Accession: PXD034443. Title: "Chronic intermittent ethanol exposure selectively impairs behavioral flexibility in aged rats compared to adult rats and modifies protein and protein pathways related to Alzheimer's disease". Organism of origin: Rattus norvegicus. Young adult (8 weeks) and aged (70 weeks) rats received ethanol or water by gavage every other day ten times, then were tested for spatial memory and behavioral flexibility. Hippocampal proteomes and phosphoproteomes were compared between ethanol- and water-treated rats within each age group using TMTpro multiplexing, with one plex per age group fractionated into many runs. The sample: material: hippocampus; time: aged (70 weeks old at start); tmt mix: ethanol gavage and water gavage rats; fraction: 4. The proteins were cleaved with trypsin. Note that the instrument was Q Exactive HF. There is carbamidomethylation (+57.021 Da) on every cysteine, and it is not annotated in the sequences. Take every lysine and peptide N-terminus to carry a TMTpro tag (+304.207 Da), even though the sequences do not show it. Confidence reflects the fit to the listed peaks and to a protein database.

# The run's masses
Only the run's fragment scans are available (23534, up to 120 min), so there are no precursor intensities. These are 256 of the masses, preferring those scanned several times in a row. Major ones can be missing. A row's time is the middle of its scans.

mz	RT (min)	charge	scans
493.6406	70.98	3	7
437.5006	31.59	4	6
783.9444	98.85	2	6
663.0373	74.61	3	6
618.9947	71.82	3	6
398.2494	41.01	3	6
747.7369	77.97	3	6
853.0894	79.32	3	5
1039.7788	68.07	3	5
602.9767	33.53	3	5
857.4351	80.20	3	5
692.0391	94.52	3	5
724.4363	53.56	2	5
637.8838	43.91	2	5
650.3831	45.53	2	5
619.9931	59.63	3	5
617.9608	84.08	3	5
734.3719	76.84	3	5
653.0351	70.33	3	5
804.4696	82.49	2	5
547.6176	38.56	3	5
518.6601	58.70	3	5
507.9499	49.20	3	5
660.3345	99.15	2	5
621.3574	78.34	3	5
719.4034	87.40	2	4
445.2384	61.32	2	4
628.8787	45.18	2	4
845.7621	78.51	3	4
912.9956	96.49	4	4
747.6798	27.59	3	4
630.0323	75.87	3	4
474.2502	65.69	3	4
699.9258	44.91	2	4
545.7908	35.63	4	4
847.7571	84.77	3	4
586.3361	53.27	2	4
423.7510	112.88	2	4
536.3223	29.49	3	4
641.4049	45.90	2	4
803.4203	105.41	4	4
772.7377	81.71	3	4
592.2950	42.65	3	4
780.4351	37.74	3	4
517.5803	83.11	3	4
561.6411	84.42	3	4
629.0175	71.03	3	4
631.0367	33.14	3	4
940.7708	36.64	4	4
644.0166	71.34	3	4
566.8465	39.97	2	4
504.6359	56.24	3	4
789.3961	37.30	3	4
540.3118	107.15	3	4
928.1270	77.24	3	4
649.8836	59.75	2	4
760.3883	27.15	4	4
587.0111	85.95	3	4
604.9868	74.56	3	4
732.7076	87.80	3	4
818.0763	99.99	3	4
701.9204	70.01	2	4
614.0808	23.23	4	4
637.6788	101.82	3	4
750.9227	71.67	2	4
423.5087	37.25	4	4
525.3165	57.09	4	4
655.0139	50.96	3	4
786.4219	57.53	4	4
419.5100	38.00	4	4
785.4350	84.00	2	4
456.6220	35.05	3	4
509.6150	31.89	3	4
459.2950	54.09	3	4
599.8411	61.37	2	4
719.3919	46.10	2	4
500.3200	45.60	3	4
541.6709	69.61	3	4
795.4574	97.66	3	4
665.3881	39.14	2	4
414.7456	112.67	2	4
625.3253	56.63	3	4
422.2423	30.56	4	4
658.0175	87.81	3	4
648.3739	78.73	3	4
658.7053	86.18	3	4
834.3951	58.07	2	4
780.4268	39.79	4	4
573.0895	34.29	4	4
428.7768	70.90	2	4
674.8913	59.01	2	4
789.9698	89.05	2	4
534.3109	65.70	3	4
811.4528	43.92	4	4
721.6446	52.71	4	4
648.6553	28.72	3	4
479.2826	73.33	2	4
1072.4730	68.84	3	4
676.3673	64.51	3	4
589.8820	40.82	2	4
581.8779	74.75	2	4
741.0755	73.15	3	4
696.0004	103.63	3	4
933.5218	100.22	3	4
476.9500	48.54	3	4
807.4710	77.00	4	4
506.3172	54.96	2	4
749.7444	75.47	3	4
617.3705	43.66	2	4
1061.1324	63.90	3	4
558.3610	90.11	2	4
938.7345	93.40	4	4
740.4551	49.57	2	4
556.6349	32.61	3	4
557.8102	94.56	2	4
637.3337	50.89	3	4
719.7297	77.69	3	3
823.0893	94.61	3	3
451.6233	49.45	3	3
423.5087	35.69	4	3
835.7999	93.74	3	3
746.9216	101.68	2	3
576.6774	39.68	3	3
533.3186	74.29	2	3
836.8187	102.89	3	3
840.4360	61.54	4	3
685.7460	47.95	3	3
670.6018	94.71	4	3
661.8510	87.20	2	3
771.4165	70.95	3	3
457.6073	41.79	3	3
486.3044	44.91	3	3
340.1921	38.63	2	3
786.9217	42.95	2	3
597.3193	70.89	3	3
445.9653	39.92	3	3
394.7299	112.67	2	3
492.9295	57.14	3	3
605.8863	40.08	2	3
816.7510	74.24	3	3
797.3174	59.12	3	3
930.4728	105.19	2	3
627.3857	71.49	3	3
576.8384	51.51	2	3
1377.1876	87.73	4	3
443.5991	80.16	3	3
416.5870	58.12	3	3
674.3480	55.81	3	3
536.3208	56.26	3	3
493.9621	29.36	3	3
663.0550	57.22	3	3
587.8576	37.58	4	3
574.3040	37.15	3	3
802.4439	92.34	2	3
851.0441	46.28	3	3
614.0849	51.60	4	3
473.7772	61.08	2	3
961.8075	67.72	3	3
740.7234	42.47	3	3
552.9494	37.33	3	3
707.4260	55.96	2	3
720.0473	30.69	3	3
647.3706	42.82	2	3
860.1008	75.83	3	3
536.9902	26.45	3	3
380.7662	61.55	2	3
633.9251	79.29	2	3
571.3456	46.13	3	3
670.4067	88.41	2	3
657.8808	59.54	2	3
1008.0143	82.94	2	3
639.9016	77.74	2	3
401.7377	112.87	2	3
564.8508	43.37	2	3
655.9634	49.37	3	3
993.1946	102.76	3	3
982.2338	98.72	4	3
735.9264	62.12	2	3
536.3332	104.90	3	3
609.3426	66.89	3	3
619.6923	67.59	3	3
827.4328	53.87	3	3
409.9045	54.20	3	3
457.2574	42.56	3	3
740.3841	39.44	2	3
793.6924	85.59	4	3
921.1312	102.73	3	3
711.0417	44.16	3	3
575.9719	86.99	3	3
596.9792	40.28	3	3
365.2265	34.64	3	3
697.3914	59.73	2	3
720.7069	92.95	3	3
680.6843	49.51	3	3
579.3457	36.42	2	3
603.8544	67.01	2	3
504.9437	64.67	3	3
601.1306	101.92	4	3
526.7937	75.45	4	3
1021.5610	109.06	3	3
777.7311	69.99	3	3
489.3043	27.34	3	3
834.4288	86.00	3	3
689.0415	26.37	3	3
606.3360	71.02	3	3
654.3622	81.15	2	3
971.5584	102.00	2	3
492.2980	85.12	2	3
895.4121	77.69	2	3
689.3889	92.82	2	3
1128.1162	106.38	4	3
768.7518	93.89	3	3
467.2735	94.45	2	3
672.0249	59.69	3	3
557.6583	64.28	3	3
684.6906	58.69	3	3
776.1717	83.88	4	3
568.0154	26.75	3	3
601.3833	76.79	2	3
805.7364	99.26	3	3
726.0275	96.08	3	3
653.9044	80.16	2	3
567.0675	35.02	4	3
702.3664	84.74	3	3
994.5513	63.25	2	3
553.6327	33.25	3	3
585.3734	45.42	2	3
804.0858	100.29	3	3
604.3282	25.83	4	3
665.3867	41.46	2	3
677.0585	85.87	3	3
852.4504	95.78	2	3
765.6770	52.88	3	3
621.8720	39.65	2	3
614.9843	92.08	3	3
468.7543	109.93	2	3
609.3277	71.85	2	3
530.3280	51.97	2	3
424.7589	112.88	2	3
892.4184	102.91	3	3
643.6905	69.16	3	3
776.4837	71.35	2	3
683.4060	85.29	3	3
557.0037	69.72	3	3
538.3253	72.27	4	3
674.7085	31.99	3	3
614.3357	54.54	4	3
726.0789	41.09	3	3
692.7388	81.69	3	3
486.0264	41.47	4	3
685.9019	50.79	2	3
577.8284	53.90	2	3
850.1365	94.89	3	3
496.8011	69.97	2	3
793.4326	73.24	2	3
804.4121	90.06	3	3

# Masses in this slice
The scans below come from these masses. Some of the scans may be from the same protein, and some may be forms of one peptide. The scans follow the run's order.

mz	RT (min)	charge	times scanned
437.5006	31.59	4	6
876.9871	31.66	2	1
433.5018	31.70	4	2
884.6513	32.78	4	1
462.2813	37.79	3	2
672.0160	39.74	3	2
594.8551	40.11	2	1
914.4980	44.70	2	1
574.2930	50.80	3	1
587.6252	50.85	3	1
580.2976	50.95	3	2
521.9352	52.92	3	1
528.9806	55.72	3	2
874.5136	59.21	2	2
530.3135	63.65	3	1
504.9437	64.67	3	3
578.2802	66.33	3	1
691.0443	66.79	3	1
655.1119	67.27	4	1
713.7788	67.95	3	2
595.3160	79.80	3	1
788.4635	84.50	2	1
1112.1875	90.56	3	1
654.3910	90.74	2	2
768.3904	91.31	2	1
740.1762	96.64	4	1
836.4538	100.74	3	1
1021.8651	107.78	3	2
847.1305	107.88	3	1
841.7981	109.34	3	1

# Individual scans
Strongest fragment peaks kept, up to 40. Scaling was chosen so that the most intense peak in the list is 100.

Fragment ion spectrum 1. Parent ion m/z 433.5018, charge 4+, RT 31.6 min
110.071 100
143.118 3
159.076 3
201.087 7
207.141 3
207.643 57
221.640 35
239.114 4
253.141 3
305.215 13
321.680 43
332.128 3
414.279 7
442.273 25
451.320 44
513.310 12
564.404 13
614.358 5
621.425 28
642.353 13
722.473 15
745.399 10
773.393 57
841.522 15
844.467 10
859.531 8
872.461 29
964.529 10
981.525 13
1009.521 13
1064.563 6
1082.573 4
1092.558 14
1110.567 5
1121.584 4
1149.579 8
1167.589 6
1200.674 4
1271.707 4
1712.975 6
Top candidate: HAEMVHTGLK (secure, 99%)
Annotation: H immonium (110.071), internal-TG (159.076), internal-AE (201.087), b(1)++ (221.640), internal-HT (239.114), cleaved tag (305.215), b(3)++ (321.680), internal-AEM (332.128), a(1) (414.279), b(1) (442.273), y(1) (451.320), b(2) (513.310), y(2) (564.404), a(3) (614.358), y(3) (621.425), b(3) (642.353), y(4) (722.473), a(4) (745.399), b(4) (773.393), y(5)-H2O (841.522), a(5) (844.467), y(5) (859.531), b(5) (872.461), a(6) (981.525), b(6) (1009.521), a(7) (1082.573), b(7)-H2O (1092.558), b(7) (1110.567), b(8)-H2O (1149.579), b(8) (1167.589), y(8)-H2O (1200.674), y(9)-H2O (1271.707)

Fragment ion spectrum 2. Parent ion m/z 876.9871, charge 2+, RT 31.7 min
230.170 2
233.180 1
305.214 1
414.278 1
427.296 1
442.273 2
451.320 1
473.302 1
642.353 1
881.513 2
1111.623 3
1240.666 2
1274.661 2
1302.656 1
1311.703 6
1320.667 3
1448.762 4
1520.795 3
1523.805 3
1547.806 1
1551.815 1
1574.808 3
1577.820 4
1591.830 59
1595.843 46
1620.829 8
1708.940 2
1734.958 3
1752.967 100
Top candidate: unidentified

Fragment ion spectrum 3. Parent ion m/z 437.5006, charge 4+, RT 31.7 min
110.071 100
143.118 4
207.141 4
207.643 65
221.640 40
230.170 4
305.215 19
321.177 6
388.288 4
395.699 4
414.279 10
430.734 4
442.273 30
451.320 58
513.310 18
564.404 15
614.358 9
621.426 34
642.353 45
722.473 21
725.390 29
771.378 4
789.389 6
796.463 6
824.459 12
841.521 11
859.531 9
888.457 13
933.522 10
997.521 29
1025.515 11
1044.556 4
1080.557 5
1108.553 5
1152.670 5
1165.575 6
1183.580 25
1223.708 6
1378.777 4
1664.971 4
Relative to scan 1, the neutral mass is about 16.00 Da heavier. The peaks in common include scan 1's b(1)++, b(2), b(3), y(1), y(2), y(3), y(4) and y(5). Shifted by that mass: that scan's b(4) to 789.389, b(5) to 888.457, b(6) to 1025.515, b(8) to 1183.580.
Top candidate: HAEM(+15.99)VHTGLK (secure, 99%)
Annotation: H immonium (110.071), b(1)++ (221.640), cleaved tag (305.215), a(1) (414.279), b(1) (442.273), y(1) (451.320), b(2) (513.310), y(2) (564.404), a(3) (614.358), y(3) (621.426), b(3) (642.353), y(4) (722.473), b(4)-CH4SO (725.390), b(4)-H2O (771.378), b(4) (789.389), b(5)-CH4SO (824.459), y(5)-H2O (841.521), y(5) (859.531), b(5) (888.457), a(6) (997.521), b(6) (1025.515), b(7)-H2O (1108.553), b(8)-H2O (1165.575), b(8) (1183.580)

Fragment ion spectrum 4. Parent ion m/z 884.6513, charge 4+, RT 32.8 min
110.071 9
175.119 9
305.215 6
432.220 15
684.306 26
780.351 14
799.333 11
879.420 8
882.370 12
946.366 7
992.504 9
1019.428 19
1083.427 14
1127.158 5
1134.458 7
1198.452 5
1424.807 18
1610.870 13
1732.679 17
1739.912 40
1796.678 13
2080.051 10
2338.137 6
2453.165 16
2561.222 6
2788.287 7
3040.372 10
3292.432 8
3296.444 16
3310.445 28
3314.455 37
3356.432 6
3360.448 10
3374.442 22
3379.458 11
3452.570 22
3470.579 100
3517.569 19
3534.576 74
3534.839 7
Top candidate: GECEVLKGEEPQDEEDHM(+15.99)DHDQER (secure, 99%)
Annotation: H immonium (110.071), y(1) (175.119), cleaved tag (305.215), y(3) (432.220), y(5) (684.306), b(4) (780.351), y(6) (799.333), b(5) (879.420), y(7)-CH4SO (882.370), y(7) (946.366), b(6) (992.504), y(8)-CH4SO (1019.428), y(8) (1083.427), y(9)-CH4SO (1134.458), y(9) (1198.452), b(7) (1424.807), b(9) (1610.870), y(14)-CH4SO (1732.679), b(10) (1739.912), y(14) (1796.678), b(13) (2080.051), b(15) (2338.137), b(16) (2453.165), b(19)-CH4SO (2788.287), b(21)-CH4SO (3040.372)

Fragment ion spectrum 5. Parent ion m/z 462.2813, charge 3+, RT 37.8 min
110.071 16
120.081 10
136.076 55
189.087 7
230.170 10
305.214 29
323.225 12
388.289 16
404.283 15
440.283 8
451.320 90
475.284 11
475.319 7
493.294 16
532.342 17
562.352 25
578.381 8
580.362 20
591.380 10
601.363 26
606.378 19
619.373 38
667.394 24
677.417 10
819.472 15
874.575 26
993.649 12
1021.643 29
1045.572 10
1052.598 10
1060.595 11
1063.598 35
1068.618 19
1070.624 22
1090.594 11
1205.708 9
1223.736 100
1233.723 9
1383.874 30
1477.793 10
Top candidate: TSLAQEK (secure, 99%)
Annotation: cleaved tag (305.214), y(1) (451.320), b(2)-H2O (475.284), b(2) (493.294), y(2)-H2O (562.352), a(3) (578.381), y(2) (580.362), b(3) (606.378), b(4) (677.417)

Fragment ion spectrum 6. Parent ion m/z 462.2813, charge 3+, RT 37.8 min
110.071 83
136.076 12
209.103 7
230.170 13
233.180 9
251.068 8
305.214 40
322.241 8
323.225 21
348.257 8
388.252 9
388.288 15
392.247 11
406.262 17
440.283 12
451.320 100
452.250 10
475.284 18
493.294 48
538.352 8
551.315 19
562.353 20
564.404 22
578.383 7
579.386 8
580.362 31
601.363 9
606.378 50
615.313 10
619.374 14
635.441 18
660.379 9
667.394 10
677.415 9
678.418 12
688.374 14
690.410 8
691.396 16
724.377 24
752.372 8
The same precursor as scan 5 and at about the same time. The peaks in common include that scan's b(2), b(3), b(4), y(1) and y(2).
Top candidate: TSLAQEK (secure, 99%)
Annotation: cleaved tag (305.214), b(1) (406.262), y(1) (451.320), b(2)-H2O (475.284), b(2) (493.294), y(2)-H2O (562.353), a(3) (578.383), y(2) (580.362), b(3) (606.378), b(4) (677.415), y(3)-H2O (690.410), y(3)-NH3 (691.396)

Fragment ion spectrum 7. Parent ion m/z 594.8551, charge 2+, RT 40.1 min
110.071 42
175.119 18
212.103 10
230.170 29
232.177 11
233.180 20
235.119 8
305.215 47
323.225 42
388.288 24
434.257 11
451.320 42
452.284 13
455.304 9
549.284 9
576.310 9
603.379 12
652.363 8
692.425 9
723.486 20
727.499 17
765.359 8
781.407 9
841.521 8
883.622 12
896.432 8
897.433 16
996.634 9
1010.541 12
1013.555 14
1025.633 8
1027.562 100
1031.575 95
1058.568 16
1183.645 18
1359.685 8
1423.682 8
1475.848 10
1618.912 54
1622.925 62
Top candidate: NIAPNISR (outside chance, 25%)
Annotation: y(1) (175.119), cleaved tag (305.215), b(3) (603.379)

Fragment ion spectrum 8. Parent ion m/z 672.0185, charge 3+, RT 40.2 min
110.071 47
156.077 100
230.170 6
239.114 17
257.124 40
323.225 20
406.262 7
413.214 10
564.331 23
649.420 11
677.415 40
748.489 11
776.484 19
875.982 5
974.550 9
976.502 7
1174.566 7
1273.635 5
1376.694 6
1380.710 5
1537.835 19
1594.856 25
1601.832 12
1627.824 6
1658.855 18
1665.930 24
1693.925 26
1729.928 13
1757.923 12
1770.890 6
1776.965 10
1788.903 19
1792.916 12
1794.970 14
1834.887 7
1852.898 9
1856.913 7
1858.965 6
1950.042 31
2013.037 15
Top candidate: EYSALSNM(+15.99)PVEK plus a sodium ion in place of a proton (+21.982 Da), site not determined (outside chance, 35%)
Annotation: y(4) (776.484), b(8)-CH4SO (1174.566)

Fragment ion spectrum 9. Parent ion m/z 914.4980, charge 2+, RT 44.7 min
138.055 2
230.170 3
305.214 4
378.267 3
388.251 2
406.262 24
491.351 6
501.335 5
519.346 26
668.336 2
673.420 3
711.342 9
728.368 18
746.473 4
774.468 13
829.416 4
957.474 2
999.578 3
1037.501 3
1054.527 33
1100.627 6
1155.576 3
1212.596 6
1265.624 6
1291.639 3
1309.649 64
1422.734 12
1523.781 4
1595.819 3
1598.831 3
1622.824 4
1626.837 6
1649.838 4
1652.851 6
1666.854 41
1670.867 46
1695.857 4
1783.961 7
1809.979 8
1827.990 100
Top candidate: TLPGTPGATPPASGGSR (secure, 99%)
Annotation: cleaved tag (305.214), a(1) (378.267), b(1) (406.262), a(2) (491.351), b(2)-H2O (501.335), b(2) (519.346), b(4) (673.420), y(8)-NH3 (711.342), y(8) (728.368), a(5) (746.473), b(5) (774.468), y(9) (829.416), y(11) (957.474), b(8) (999.578), y(12)-NH3 (1037.501), y(12) (1054.527), b(9) (1100.627), y(13) (1155.576), y(14) (1212.596), y(15)-H2O (1291.639), y(15) (1309.649), y(16) (1422.734), prec (1827.990)

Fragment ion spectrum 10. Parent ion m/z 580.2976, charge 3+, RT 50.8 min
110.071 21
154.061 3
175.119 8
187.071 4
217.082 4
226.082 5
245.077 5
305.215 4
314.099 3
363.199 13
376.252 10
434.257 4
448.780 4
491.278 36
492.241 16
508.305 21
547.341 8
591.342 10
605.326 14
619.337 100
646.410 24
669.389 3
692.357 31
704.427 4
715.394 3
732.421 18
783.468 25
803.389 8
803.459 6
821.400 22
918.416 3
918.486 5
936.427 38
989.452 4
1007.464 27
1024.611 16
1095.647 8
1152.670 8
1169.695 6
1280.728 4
Top candidate: ADQLADESLESTR (secure, 99%)
Annotation: y(1) (175.119), internal-AD (187.071), internal-ES (217.082), internal-DE (245.077), cleaved tag (305.215), y(3) (363.199), b(1) (376.252), b(2) (491.278), y(4) (492.241), a(3) (591.342), y(5) (605.326), b(3) (619.337), y(6) (692.357), a(4) (704.427), b(4)-NH3 (715.394), b(4) (732.421), y(7)-H2O (803.389), b(5) (803.459), y(7) (821.400), y(8)-H2O (918.416), b(6) (918.486), y(8) (936.427), y(9)-H2O (989.452), y(9) (1007.464)

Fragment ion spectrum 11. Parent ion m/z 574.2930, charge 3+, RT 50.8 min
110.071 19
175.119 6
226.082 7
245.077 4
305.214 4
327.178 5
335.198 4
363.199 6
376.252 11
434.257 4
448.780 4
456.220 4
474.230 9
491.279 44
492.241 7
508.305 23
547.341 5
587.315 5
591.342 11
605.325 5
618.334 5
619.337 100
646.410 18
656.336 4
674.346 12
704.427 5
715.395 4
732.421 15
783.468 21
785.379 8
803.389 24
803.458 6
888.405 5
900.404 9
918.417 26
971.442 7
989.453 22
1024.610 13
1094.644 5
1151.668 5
Against scan 10, the neutral mass is about 18.01 Da lighter. Recurring here: scan 10's b(2), b(3), b(4), b(5), y(1), y(3), y(4) and y(5). Shifted by that mass: scan 10's y(6) to 674.346, y(7) to 803.389, y(8) to 918.417, y(9) to 989.453.
Top candidate: ADQLADES(-18.01)LESTR (favoured, 75%) / ADQLADESLE(-18.01)STR (outside chance, 10%)
Same sequence; the site is what is uncertain.
Annotation, assuming the first: y(1) (175.119), internal-DE (245.077), cleaved tag (305.214), y(3) (363.199), b(1) (376.252), y(4)-H2O (474.230), b(2) (491.279), y(4) (492.241), y(5)-H2O (587.315), a(3) (591.342), y(5) (605.325), b(3) (619.337), y(6)-H2O (656.336), y(6) (674.346), a(4) (704.427), b(4)-NH3 (715.395), b(4) (732.421), y(7)-H2O (785.379), y(7) (803.389), b(5) (803.458), y(8)-H2O (900.404), y(8) (918.417), y(9)-H2O (971.442), y(9) (989.453)

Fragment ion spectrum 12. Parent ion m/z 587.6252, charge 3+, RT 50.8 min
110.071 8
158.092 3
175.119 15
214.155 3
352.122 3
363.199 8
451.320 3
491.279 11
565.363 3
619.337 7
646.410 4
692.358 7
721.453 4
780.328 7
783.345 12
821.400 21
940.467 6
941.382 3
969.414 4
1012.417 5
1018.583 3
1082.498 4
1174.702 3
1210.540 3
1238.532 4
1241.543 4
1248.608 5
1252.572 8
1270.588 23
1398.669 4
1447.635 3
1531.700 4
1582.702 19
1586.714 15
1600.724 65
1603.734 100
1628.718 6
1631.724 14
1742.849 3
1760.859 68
Compared with scan 10, the neutral mass is about 21.98 Da heavier. Recurring here: scan 10's b(2), b(3), y(1), y(3), y(6) and y(7). Shifted by that mass: scan 10's b(6) to 940.467.
Top candidate: ADQLADESLESTR with a sodium ion in place of a proton (+21.982 Da) (unlocalised) (probable, 90%)
Annotation: y(1)-NH3 (158.092), y(1) (175.119), y(3) (363.199), b(2) (491.279), b(3) (619.337), y(6) (692.358), y(7) (821.400), b(6) (940.467), y(8)-NH3 (941.382), y(9)-NH3 (1012.417), y(11)-H2O (1252.572), y(11) (1270.588), b(10) (1398.669), prec (1760.859)

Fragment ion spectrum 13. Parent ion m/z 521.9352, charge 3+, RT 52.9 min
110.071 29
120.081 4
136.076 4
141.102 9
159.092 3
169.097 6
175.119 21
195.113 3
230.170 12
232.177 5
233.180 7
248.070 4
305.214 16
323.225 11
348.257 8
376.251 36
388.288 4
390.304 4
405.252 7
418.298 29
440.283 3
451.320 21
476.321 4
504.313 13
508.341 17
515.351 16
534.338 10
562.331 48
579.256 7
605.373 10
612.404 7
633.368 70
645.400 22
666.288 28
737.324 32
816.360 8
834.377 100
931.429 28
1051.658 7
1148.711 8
Top candidate: AWAPPASSMADR (secure, 99%)
Annotation: internal-AP-CO (141.102), W immonium (159.092), internal-AP (169.097), y(1) (175.119), internal-PP (195.113), cleaved tag (305.214), a(1) (348.257), b(1) (376.251), a(2) (534.338), b(2) (562.331), y(5) (579.256), a(3) (605.373), b(3) (633.368), y(6) (666.288), y(7) (737.324), y(8)-H2O (816.360), y(8) (834.377), y(9) (931.429)

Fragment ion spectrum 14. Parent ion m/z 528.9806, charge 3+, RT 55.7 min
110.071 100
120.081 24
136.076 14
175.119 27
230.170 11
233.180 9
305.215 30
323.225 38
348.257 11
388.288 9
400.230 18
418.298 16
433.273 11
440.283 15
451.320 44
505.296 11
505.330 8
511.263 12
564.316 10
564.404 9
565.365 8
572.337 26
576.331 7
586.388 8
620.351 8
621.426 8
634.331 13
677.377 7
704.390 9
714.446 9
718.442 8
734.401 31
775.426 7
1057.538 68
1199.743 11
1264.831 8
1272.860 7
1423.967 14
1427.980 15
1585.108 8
Top candidate: EAATCALLK (probable, 85%)
Annotation: cleaved tag (305.215), y(1) (451.320), b(2) (505.296), y(2) (564.404), b(3) (576.331), b(4) (677.377)

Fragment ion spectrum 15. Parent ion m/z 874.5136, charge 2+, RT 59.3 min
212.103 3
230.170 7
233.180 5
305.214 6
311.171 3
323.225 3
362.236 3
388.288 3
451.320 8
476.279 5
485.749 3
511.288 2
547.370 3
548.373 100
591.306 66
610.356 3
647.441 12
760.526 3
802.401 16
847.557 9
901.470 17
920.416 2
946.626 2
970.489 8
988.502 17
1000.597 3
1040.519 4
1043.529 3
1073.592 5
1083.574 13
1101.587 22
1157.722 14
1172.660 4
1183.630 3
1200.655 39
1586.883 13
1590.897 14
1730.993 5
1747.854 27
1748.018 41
Top candidate: GNDPNVSLVPK (secure, 99%)
Annotation: internal-PN (212.103), cleaved tag (305.214), internal-PNV (311.171), b(1) (362.236), y(1) (451.320), b(2) (476.279), internal-PNVSL (511.288), y(2) (548.373), b(3) (591.306), internal-PNVSLV (610.356), y(3) (647.441), y(4) (760.526), b(5) (802.401), y(5) (847.557), b(6) (901.470), y(6) (946.626), b(7)-H2O (970.489), b(7) (988.502), a(8) (1073.592), b(8)-H2O (1083.574), b(8) (1101.587), y(8) (1157.722), a(9) (1172.660), b(9)-NH3 (1183.630), b(9) (1200.655), prec (1748.018)

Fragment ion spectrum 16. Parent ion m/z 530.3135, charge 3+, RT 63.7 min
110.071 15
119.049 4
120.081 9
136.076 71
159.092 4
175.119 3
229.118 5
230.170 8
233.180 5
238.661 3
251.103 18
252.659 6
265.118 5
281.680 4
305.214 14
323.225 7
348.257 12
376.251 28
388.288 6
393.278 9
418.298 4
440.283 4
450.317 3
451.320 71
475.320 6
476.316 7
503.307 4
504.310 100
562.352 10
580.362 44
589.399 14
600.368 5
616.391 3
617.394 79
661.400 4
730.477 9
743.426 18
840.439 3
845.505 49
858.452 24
Top candidate: AQLLDYEK isolated at M+1 (secure, 99%)
Annotation: Y immonium (136.076), internal-LD (229.118), y(2)-H2O++ (281.680), cleaved tag (305.214), a(1) (348.257), b(1) (376.251), y(1) (451.320), a(2) (476.316), b(2) (504.310), y(2)-H2O (562.352), y(2) (580.362), a(3) (589.399), b(3)-NH3 (600.368), b(3) (617.394), b(4) (730.477), y(3) (743.426), y(4)-H2O (840.439), b(5) (845.505), y(4) (858.452)

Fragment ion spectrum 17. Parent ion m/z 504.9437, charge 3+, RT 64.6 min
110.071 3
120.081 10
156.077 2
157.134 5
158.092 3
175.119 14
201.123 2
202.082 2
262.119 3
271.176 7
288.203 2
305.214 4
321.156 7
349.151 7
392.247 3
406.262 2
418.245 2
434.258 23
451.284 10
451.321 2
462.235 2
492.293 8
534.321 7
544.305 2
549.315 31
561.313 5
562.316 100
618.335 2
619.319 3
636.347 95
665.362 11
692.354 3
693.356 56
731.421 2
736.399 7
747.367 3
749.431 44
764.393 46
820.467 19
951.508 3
Top candidate: EQMAISGGFIR (secure, 99%)
Annotation: F immonium (120.081), y(1)-NH3 (158.092), y(1) (175.119), internal-IS (201.123), internal-SGG (202.082), internal-GGF (262.119), y(2)-NH3 (271.176), y(2) (288.203), cleaved tag (305.214), internal-SGGF (349.151), a(1) (406.262), y(3)-NH3 (418.245), b(1) (434.258), y(4) (492.293), a(2) (534.321), b(2)-H2O (544.305), y(5) (549.315), b(2) (562.316), y(6)-H2O (618.335), y(6)-NH3 (619.319), y(6) (636.347), a(3) (665.362), b(3) (693.356), y(7)-H2O (731.421), a(4) (736.399), b(4)-NH3 (747.367), y(7) (749.431), b(4) (764.393), y(8) (820.467), y(9) (951.508)

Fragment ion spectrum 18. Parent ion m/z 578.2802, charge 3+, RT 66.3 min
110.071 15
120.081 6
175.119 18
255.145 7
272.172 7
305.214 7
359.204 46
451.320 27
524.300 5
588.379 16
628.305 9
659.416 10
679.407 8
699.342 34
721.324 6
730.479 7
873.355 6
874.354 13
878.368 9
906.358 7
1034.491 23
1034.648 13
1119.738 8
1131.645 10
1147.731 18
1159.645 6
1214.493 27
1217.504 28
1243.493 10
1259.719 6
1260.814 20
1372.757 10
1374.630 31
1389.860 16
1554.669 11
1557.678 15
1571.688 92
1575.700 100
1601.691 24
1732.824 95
Top candidate: FNLMSDAPGDSPR with a sodium ion in place of a proton (+21.982 Da); the site is not settled (probable, 90%)
Annotation: F immonium (120.081), y(1) (175.119), y(2)-NH3 (255.145), y(2) (272.172), cleaved tag (305.214), y(3) (359.204), y(6) (628.305), b(3) (679.407), y(7) (699.342), y(9)-NH3 (906.358), b(6) (1034.491), b(10) (1374.630), prec (1732.824)

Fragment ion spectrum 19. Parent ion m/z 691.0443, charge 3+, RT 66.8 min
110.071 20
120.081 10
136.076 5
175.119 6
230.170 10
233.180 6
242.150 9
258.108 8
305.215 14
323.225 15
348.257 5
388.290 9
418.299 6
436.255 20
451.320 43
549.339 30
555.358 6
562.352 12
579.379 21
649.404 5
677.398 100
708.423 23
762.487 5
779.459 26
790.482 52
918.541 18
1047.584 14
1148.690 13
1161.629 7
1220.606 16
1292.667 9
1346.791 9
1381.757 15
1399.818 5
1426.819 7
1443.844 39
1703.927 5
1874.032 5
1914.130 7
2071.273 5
Top candidate: MIQIQENMAEQK (secure, 99%)
Annotation: internal-IQ (242.150), internal-QE (258.108), cleaved tag (305.215), b(1) (436.255), y(1) (451.320), b(2) (549.339), y(2)-NH3 (562.352), y(2) (579.379), a(3) (649.404), b(3) (677.398), y(3) (708.423), a(4) (762.487), y(4) (779.459), b(4) (790.482), b(5) (918.541), b(6) (1047.584), b(7) (1161.629), b(8) (1292.667)

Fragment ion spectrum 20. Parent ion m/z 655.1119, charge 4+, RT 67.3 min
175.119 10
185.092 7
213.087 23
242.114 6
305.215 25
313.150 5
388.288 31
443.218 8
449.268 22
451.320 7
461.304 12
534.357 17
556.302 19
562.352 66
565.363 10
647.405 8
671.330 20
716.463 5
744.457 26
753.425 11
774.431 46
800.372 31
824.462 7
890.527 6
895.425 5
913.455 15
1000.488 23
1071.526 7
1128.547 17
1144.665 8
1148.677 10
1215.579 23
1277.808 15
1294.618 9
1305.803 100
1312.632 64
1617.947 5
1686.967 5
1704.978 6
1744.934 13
Top candidate: SGLPDVKPSGASLEDIMHR (secure, 99%)
Annotation: y(1) (175.119), internal-PS (185.092), internal-PD (213.087), internal-PSG (242.114), cleaved tag (305.215), internal-PSGA (313.150), y(3) (443.218), b(2) (449.268), a(3) (534.357), y(4) (556.302), b(3) (562.352), internal-DVK (647.405), y(5) (671.330), internal-VKPS (716.463), internal-PDVK (744.457), b(5) (774.431), y(6) (800.372), y(7) (913.455), y(8) (1000.488), y(9) (1071.526), y(10) (1128.547), y(11) (1215.579), a(7) (1277.808), y(12)-H2O (1294.618), b(7) (1305.803), y(12) (1312.632), b(11) (1617.947), b(12)-H2O (1686.967), b(12) (1704.978), y(13) (1744.934)

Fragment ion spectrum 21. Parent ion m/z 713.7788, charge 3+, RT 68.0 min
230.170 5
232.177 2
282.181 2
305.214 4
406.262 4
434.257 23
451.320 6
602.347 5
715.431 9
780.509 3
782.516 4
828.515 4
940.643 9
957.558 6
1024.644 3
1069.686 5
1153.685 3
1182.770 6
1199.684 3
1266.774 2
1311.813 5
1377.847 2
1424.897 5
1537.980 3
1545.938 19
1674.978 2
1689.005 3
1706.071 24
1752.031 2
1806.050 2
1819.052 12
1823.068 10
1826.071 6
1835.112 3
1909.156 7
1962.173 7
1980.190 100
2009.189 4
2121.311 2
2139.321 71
Top candidate: EPALLELEGKK (secure, 99%)
Annotation: internal-PAL (282.181), cleaved tag (305.214), a(1) (406.262), b(1) (434.257), y(1) (451.320), b(3) (602.347), b(4) (715.431), b(5) (828.515), y(3) (940.643), b(6) (957.558), y(4) (1069.686), y(5) (1182.770), b(8) (1199.684), y(6) (1311.813), y(7) (1424.897), y(8) (1537.980), b(10) (1689.005), y(10) (1706.071), prec (2139.321)

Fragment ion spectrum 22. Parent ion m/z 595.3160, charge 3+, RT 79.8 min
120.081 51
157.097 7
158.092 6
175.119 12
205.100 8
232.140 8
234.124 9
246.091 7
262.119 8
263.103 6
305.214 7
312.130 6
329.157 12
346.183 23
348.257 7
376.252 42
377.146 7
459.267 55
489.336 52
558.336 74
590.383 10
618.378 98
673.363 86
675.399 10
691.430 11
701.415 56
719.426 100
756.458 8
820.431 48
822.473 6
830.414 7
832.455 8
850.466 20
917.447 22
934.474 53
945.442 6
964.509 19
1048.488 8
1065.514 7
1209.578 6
Top candidate: ALETMNFDVINGR (secure, 99%)
Annotation: F immonium (120.081), y(1)-NH3 (158.092), y(1) (175.119), y(2) (232.140), internal-NF-CO (234.124), internal-MN (246.091), internal-NF (262.119), internal-FD (263.103), cleaved tag (305.214), y(3)-NH3 (329.157), y(3) (346.183), a(1) (348.257), b(1) (376.252), internal-NFD (377.146), y(4) (459.267), b(2) (489.336), y(5) (558.336), a(3) (590.383), b(3) (618.378), y(6) (673.363), a(4) (691.430), b(4)-H2O (701.415), b(4) (719.426), y(7) (820.431), a(5) (822.473), b(5)-H2O (832.455), b(5) (850.466), y(8)-NH3 (917.447), y(8) (934.474), b(6) (964.509), y(9)-NH3 (1048.488), y(9) (1065.514), b(8)-NH3 (1209.578)

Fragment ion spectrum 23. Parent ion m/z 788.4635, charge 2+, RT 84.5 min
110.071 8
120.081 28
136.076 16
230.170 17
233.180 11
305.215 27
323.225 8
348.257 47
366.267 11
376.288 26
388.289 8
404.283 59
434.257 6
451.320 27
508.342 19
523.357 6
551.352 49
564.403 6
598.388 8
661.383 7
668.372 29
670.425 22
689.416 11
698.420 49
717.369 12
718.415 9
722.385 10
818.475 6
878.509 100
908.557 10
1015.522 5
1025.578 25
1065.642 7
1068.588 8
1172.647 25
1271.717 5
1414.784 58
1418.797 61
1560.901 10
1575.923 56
Top candidate: VFFPLCGK (secure, 99%)
Annotation: F immonium (120.081), cleaved tag (305.215), a(1) (376.288), b(1) (404.283), y(1) (451.320), y(2) (508.342), a(2) (523.357), b(2) (551.352), y(3) (668.372), a(3) (670.425), b(3) (698.420), y(5) (878.509), b(5) (908.557), y(6) (1025.578), b(6) (1068.588), y(7) (1172.647), prec (1575.923)

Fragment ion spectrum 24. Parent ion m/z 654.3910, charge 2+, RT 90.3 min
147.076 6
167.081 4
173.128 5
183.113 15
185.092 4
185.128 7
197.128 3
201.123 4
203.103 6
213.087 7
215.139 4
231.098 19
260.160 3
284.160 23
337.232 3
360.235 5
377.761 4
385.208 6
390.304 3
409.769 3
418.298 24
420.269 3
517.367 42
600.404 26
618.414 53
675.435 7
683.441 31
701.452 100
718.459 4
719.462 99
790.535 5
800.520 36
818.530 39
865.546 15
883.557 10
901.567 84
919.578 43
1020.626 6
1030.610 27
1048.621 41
Top candidate: LVTTVTEIAG (secure, 99%)
Annotation: y(2) (147.076), internal-VT-CO (173.128), internal-VT-H2O (183.113), internal-TT-H2O (185.092), internal-IA (185.128), internal-VT (201.123), internal-TT (203.103), internal-TE-H2O (213.087), internal-TE (231.098), y(3) (260.160), a(1) (390.304), b(1) (418.298), b(2) (517.367), b(3)-H2O (600.404), b(3) (618.414), b(4)-H2O (701.452), b(4) (719.462), a(5) (790.535), b(5)-H2O (800.520), b(5) (818.530), b(6)-H2O (901.567), b(6) (919.578), a(7) (1020.626), b(7)-H2O (1030.610), b(7) (1048.621)

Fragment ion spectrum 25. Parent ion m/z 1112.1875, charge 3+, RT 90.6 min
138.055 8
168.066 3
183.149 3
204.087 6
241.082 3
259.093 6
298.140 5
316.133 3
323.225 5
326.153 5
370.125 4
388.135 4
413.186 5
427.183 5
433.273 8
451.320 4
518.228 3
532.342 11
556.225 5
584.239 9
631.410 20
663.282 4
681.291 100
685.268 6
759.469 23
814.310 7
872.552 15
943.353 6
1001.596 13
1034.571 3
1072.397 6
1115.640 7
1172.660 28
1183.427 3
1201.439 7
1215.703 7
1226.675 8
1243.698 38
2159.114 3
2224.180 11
Top candidate: QVVQLENGAPAEEEEEEEEPIPPMSSY (probable, 90%)
Annotation: internal-EE-H2O (241.082), internal-EE (259.093), internal-PAE (298.140), internal-PMS (316.133), internal-PPM (326.153), internal-EEE-H2O (370.125), internal-EEE (388.135), internal-PPMS (413.186), internal-PAEE (427.183), b(1) (433.273), b(2) (532.342), internal-PAEEE (556.225), y(5) (584.239), b(3) (631.410), y(6)-H2O (663.282), y(6) (681.291), internal-PAEEEE (685.268), b(4) (759.469), b(5) (872.552), b(6) (1001.596), b(7) (1115.640), b(8) (1172.660), a(9) (1215.703), b(9)-NH3 (1226.675), b(9) (1243.698)

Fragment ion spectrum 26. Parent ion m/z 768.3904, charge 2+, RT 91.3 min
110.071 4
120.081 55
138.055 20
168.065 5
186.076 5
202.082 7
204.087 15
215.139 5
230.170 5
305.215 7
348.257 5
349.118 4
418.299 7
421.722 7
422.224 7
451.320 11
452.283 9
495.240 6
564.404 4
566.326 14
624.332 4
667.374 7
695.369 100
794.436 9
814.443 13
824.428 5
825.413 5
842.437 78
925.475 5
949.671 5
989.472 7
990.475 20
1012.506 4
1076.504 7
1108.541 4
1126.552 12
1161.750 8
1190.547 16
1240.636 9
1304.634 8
Top candidate: FNEFM(+15.99)SNILT (secure, 99%)
Annotation: F immonium (120.081), internal-SN (202.082), y(2)-H2O (215.139), cleaved tag (305.215), internal-M(+15.99)SN (349.118), b(1) (452.283), b(2) (566.326), a(3) (667.374), b(3) (695.369), a(4) (814.443), b(4)-H2O (824.428), b(4)-NH3 (825.413), b(4) (842.437), b(5)-CH4SO (925.475), b(5) (989.472), b(6)-CH4SO (1012.506), b(6) (1076.504), b(7)-CH4SO (1126.552), b(7) (1190.547)

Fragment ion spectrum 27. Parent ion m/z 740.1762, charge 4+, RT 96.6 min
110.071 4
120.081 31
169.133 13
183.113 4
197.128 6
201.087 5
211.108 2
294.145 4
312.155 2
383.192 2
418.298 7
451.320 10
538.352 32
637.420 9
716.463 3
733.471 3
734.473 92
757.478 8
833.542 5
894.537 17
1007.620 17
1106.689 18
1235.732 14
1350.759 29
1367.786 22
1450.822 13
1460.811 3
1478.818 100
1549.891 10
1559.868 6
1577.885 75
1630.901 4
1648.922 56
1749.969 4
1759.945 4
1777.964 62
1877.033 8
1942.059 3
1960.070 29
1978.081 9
Top candidate: LPLEHLVEDQVAEVTFVPVSK (secure, 99%)
Annotation: H immonium (110.071), F immonium (120.081), internal-VP-CO (169.133), internal-VP (197.128), internal-AE (201.087), b(1) (418.298), y(1) (451.320), y(2) (538.352), y(3) (637.420), y(4)-H2O (716.463), y(4) (734.473), b(4) (757.478), y(5) (833.542), b(5) (894.537), b(6) (1007.620), b(7) (1106.689), b(8) (1235.732), b(9) (1350.759), a(10) (1450.822), b(10)-H2O (1460.811), b(10) (1478.818), a(11) (1549.891), b(11)-H2O (1559.868), b(11) (1577.885), b(12)-H2O (1630.901), b(12) (1648.922), a(13) (1749.969), b(13)-H2O (1759.945), b(13) (1777.964), b(14) (1877.033), b(15)-H2O (1960.070), b(15) (1978.081)

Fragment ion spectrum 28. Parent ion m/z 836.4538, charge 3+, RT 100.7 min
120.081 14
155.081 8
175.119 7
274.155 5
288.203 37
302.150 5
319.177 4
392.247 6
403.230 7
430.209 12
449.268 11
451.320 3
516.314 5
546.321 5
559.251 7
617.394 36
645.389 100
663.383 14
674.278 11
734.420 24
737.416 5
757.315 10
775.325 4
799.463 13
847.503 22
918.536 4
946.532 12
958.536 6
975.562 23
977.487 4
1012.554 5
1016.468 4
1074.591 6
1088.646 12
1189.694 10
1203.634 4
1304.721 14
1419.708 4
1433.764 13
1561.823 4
Top candidate: SGPVPGFQEDTLQLAFIDLR (secure, 99%)
Annotation: F immonium (120.081), internal-GP (155.081), y(1) (175.119), y(2) (288.203), internal-PGF (302.150), b(1) (392.247), y(3) (403.230), internal-PGFQ (430.209), b(2) (449.268), y(4) (516.314), b(3) (546.321), internal-PGFQE (559.251), a(4) (617.394), b(4) (645.389), y(5) (663.383), internal-PGFQED (674.278), y(6) (734.420), b(6) (799.463), y(7) (847.503), a(7) (918.536), b(7) (946.532), y(8)-NH3 (958.536), y(8) (975.562), b(8) (1074.591), y(9) (1088.646), y(10) (1189.694), b(9) (1203.634), y(11) (1304.721), b(11) (1419.708), y(12) (1433.764), y(13) (1561.823)

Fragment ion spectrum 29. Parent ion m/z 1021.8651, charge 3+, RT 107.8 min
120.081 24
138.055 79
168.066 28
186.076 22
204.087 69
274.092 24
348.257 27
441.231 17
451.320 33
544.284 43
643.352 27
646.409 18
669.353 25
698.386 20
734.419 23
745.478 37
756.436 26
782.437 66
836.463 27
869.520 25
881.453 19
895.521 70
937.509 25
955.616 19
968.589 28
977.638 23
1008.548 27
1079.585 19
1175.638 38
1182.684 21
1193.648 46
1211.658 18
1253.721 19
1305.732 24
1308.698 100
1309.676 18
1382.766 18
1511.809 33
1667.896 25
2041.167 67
Top candidate: CGLVM(+15.99)LSNLVEAFTEAATGSSAVFLR (probable, 90%)
Annotation: F immonium (120.081), b(4) (734.419), y(8) (836.463), b(5) (881.453), y(9) (937.509), y(10) (1008.548), y(11) (1079.585), b(9) (1308.698), y(13) (1309.676)
Another precursor seems to contribute: SNYLLNTTIAGVEEADVVLLVGTNPR, charge 3, m/z 1021.56; its peaks: y(5) (544.284), y(6) (643.352), b(3) (669.353), y(7) (756.436), b(4) (782.437), y(8) (869.520), b(5) (895.521), y(9) (968.589), y(11) (1182.684), b(8) (1211.658), y(12) (1253.721), y(13) (1382.766), y(14) (1511.809), y(16) (1667.896)

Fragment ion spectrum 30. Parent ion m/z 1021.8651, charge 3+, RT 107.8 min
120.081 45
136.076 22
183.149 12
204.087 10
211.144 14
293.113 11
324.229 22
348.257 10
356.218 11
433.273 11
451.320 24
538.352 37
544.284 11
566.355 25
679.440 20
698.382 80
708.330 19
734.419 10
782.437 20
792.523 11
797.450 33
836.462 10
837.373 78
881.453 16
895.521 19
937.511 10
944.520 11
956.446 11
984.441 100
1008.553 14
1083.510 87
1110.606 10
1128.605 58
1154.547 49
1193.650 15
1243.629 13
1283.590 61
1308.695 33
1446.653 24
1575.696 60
Same precursor as scan 29 and at about the same time. Shared peaks include that scan's b(4), b(5), b(9), y(8), y(9) and y(10).
Top candidate: CGLVM(+15.99)LSNLVEAFTEAATGSSAVFLR (uncertain, 60%)
Annotation: F immonium (120.081), b(4) (734.419), y(8) (836.462), b(5) (881.453), y(9) (937.511), y(10) (1008.553), b(9) (1308.695)
Another precursor seems to contribute: SNYLLNTTIAGVEEADVVLLVGTNPR, charge 3, m/z 1021.56; its peaks: y(5) (544.284), b(4) (782.437), b(5) (895.521), b(7) (1110.606)

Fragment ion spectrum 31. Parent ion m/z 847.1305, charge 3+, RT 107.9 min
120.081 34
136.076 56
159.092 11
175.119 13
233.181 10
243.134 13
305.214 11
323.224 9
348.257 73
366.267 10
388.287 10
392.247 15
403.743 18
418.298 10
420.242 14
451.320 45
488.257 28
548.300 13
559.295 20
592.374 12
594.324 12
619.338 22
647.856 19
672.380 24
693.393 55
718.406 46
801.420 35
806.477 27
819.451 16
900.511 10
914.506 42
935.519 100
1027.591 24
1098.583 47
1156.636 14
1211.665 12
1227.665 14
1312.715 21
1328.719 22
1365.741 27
Top candidate: M(+15.99)AAVLEYLTAEILELAGNAAR (secure, 99%)
Annotation: Y immonium (136.076), y(1) (175.119), internal-LE (243.134), cleaved tag (305.214), y(5) (488.257), y(6) (559.295), b(3) (594.324), y(7) (672.380), b(4) (693.393), y(8) (801.420), b(5) (806.477), y(9) (914.506), b(6) (935.519), y(10) (1027.591), b(7) (1098.583), y(11) (1156.636), b(8) (1211.665), y(12) (1227.665), b(9) (1312.715), y(13) (1328.719), b(10)-H2O (1365.741)

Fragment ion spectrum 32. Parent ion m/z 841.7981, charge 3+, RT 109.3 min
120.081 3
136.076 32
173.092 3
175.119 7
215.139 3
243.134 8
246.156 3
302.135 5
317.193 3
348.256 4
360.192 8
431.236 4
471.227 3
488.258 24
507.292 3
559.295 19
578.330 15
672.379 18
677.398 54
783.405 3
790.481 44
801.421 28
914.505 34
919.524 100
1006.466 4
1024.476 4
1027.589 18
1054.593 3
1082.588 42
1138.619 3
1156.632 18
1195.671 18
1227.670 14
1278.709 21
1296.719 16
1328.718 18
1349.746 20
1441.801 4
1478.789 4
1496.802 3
Against scan 31, the neutral mass is about 16.00 Da lighter. The peaks in common include that scan's y(6), y(7), y(8), y(9), y(10), y(11), y(12) and y(13). Shifted by that mass: scan 31's b(3) to 578.330, b(4) to 677.398, b(5) to 790.481, b(6) to 919.524, b(7) to 1082.588.
Top candidate: MAAVLEYLTAEILELAGNAAR (secure, 99%)
Annotation: Y immonium (136.076), internal-TA (173.092), y(1) (175.119), internal-LT (215.139), internal-LE (243.134), y(2) (246.156), internal-TAE (302.135), y(3) (317.193), y(4) (431.236), y(5)-NH3 (471.227), y(5) (488.258), b(2) (507.292), y(6) (559.295), b(3) (578.330), y(7) (672.379), b(4) (677.398), y(8)-H2O (783.405), b(5) (790.481), y(8) (801.421), y(9) (914.505), b(6) (919.524), y(10) (1027.589), a(7) (1054.593), b(7) (1082.588), y(11)-H2O (1138.619), y(11) (1156.632), b(8) (1195.671), y(12) (1227.670), b(9)-H2O (1278.709), b(9) (1296.719), y(13) (1328.718), b(10)-H2O (1349.746), y(14) (1441.801), b(11)-H2O (1478.789), b(11) (1496.802)

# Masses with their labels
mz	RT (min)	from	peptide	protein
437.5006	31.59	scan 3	HAEM(+15.99)VHTGLK	Cap1
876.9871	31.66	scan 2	not assigned	-
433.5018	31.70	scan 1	HAEMVHTGLK	Cap1
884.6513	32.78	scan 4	GECEVLKGEEPQDEEDHM(+15.99)DHDQER	Ap3d1
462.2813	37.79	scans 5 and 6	TSLAQEK	Enpep
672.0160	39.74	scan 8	EYSALSNM(+15.99)PVEK, carrying a sodium ion in place of a proton (+21.982 Da) at an undetermined site (only a guess)	Enpep, if the peptide is right
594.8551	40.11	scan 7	NIAPNISR (only a guess)	Srrt, if the peptide is right
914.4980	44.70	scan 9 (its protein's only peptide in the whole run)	TLPGTPGATPPASGGSR	Dmwd (rests on one peptide)
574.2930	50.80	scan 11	ADQLADES(-18.01)LESTR (site uncertain)	Snap25
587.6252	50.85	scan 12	ADQLADESLESTR with a sodium ion in place of a proton (+21.982 Da) (unlocalised)	Snap25
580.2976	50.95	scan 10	ADQLADESLESTR	Snap25
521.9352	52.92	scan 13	AWAPPASSMADR	Synpo
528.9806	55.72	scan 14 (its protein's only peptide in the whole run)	EAATCALLK	Afg2b (rests on one peptide)
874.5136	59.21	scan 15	GNDPNVSLVPK	Prrc2a
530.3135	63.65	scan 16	AQLLDYEK isolated at M+1	Enpep
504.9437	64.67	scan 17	EQMAISGGFIR	Snap25
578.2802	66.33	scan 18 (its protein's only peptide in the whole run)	FNLMSDAPGDSPR, carrying a sodium ion in place of a proton (+21.982 Da) at an undetermined site	Pcdh1 (rests on one peptide)
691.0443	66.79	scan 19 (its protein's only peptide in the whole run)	MIQIQENMAEQK	Phf14 (rests on one peptide)
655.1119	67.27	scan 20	SGLPDVKPSGASLEDIMHR	Vps13a
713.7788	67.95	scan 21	EPALLELEGKK	Cap1
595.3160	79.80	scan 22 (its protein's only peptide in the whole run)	ALETMNFDVINGR	Pabpc1l2b (rests on one peptide)
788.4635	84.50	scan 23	VFFPLCGK	Tpmt
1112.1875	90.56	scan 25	QVVQLENGAPAEEEEEEEEPIPPMSSY	Ap3d1
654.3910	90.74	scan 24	LVTTVTEIAG	Cap1
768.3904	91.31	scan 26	FNEFM(+15.99)SNILT	Pip4k2b
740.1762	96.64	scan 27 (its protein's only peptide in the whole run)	LPLEHLVEDQVAEVTFVPVSK	Scly (rests on one peptide)
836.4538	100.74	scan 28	SGPVPGFQEDTLQLAFIDLR	Exoc6b
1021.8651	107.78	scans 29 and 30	CGLVM(+15.99)LSNLVEAFTEAATGSSAVFLR	Vps13a
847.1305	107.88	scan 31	M(+15.99)AAVLEYLTAEILELAGNAAR	H2ac18 (or a close relative)
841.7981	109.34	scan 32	MAAVLEYLTAEILELAGNAAR	H2ac18 (or a close relative)

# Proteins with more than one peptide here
- Scans 1, 3, 21 and 24: 3 peptides of Adenylyl cyclase-associated protein 1 (Cap1, Q08163). These scans cover residues 71-80, 317-327 and 465-474 of its 474 residues.
- Scans 4 and 25: 2 peptides of AP-3 complex subunit delta-1 (Ap3d1, F7F0K5). These scans cover residues 896-919 and 947-973 of its 1204 residues.
- Scans 5, 6 and 16: 2 peptides of Glutamyl aminopeptidase (Enpep, P50123). These scans cover residues 659-666 and 801-807 of its 945 residues. Scan 8 may belong here too.
- Scans 10, 11, 12 and 17: 2 peptides of Synaptosomal-associated protein 25 (Snap25, P60881). These scans cover residues 18-30 and 125-135 of its 206 residues.
- Scans 20 and 29: 2 peptides of Vacuolar protein sorting 13 homolog A (Vps13a, A0A8I5ZVN0). These scans cover residues 684-702 and 1841-1866 of its 3456 residues. Scan 30 may belong here too.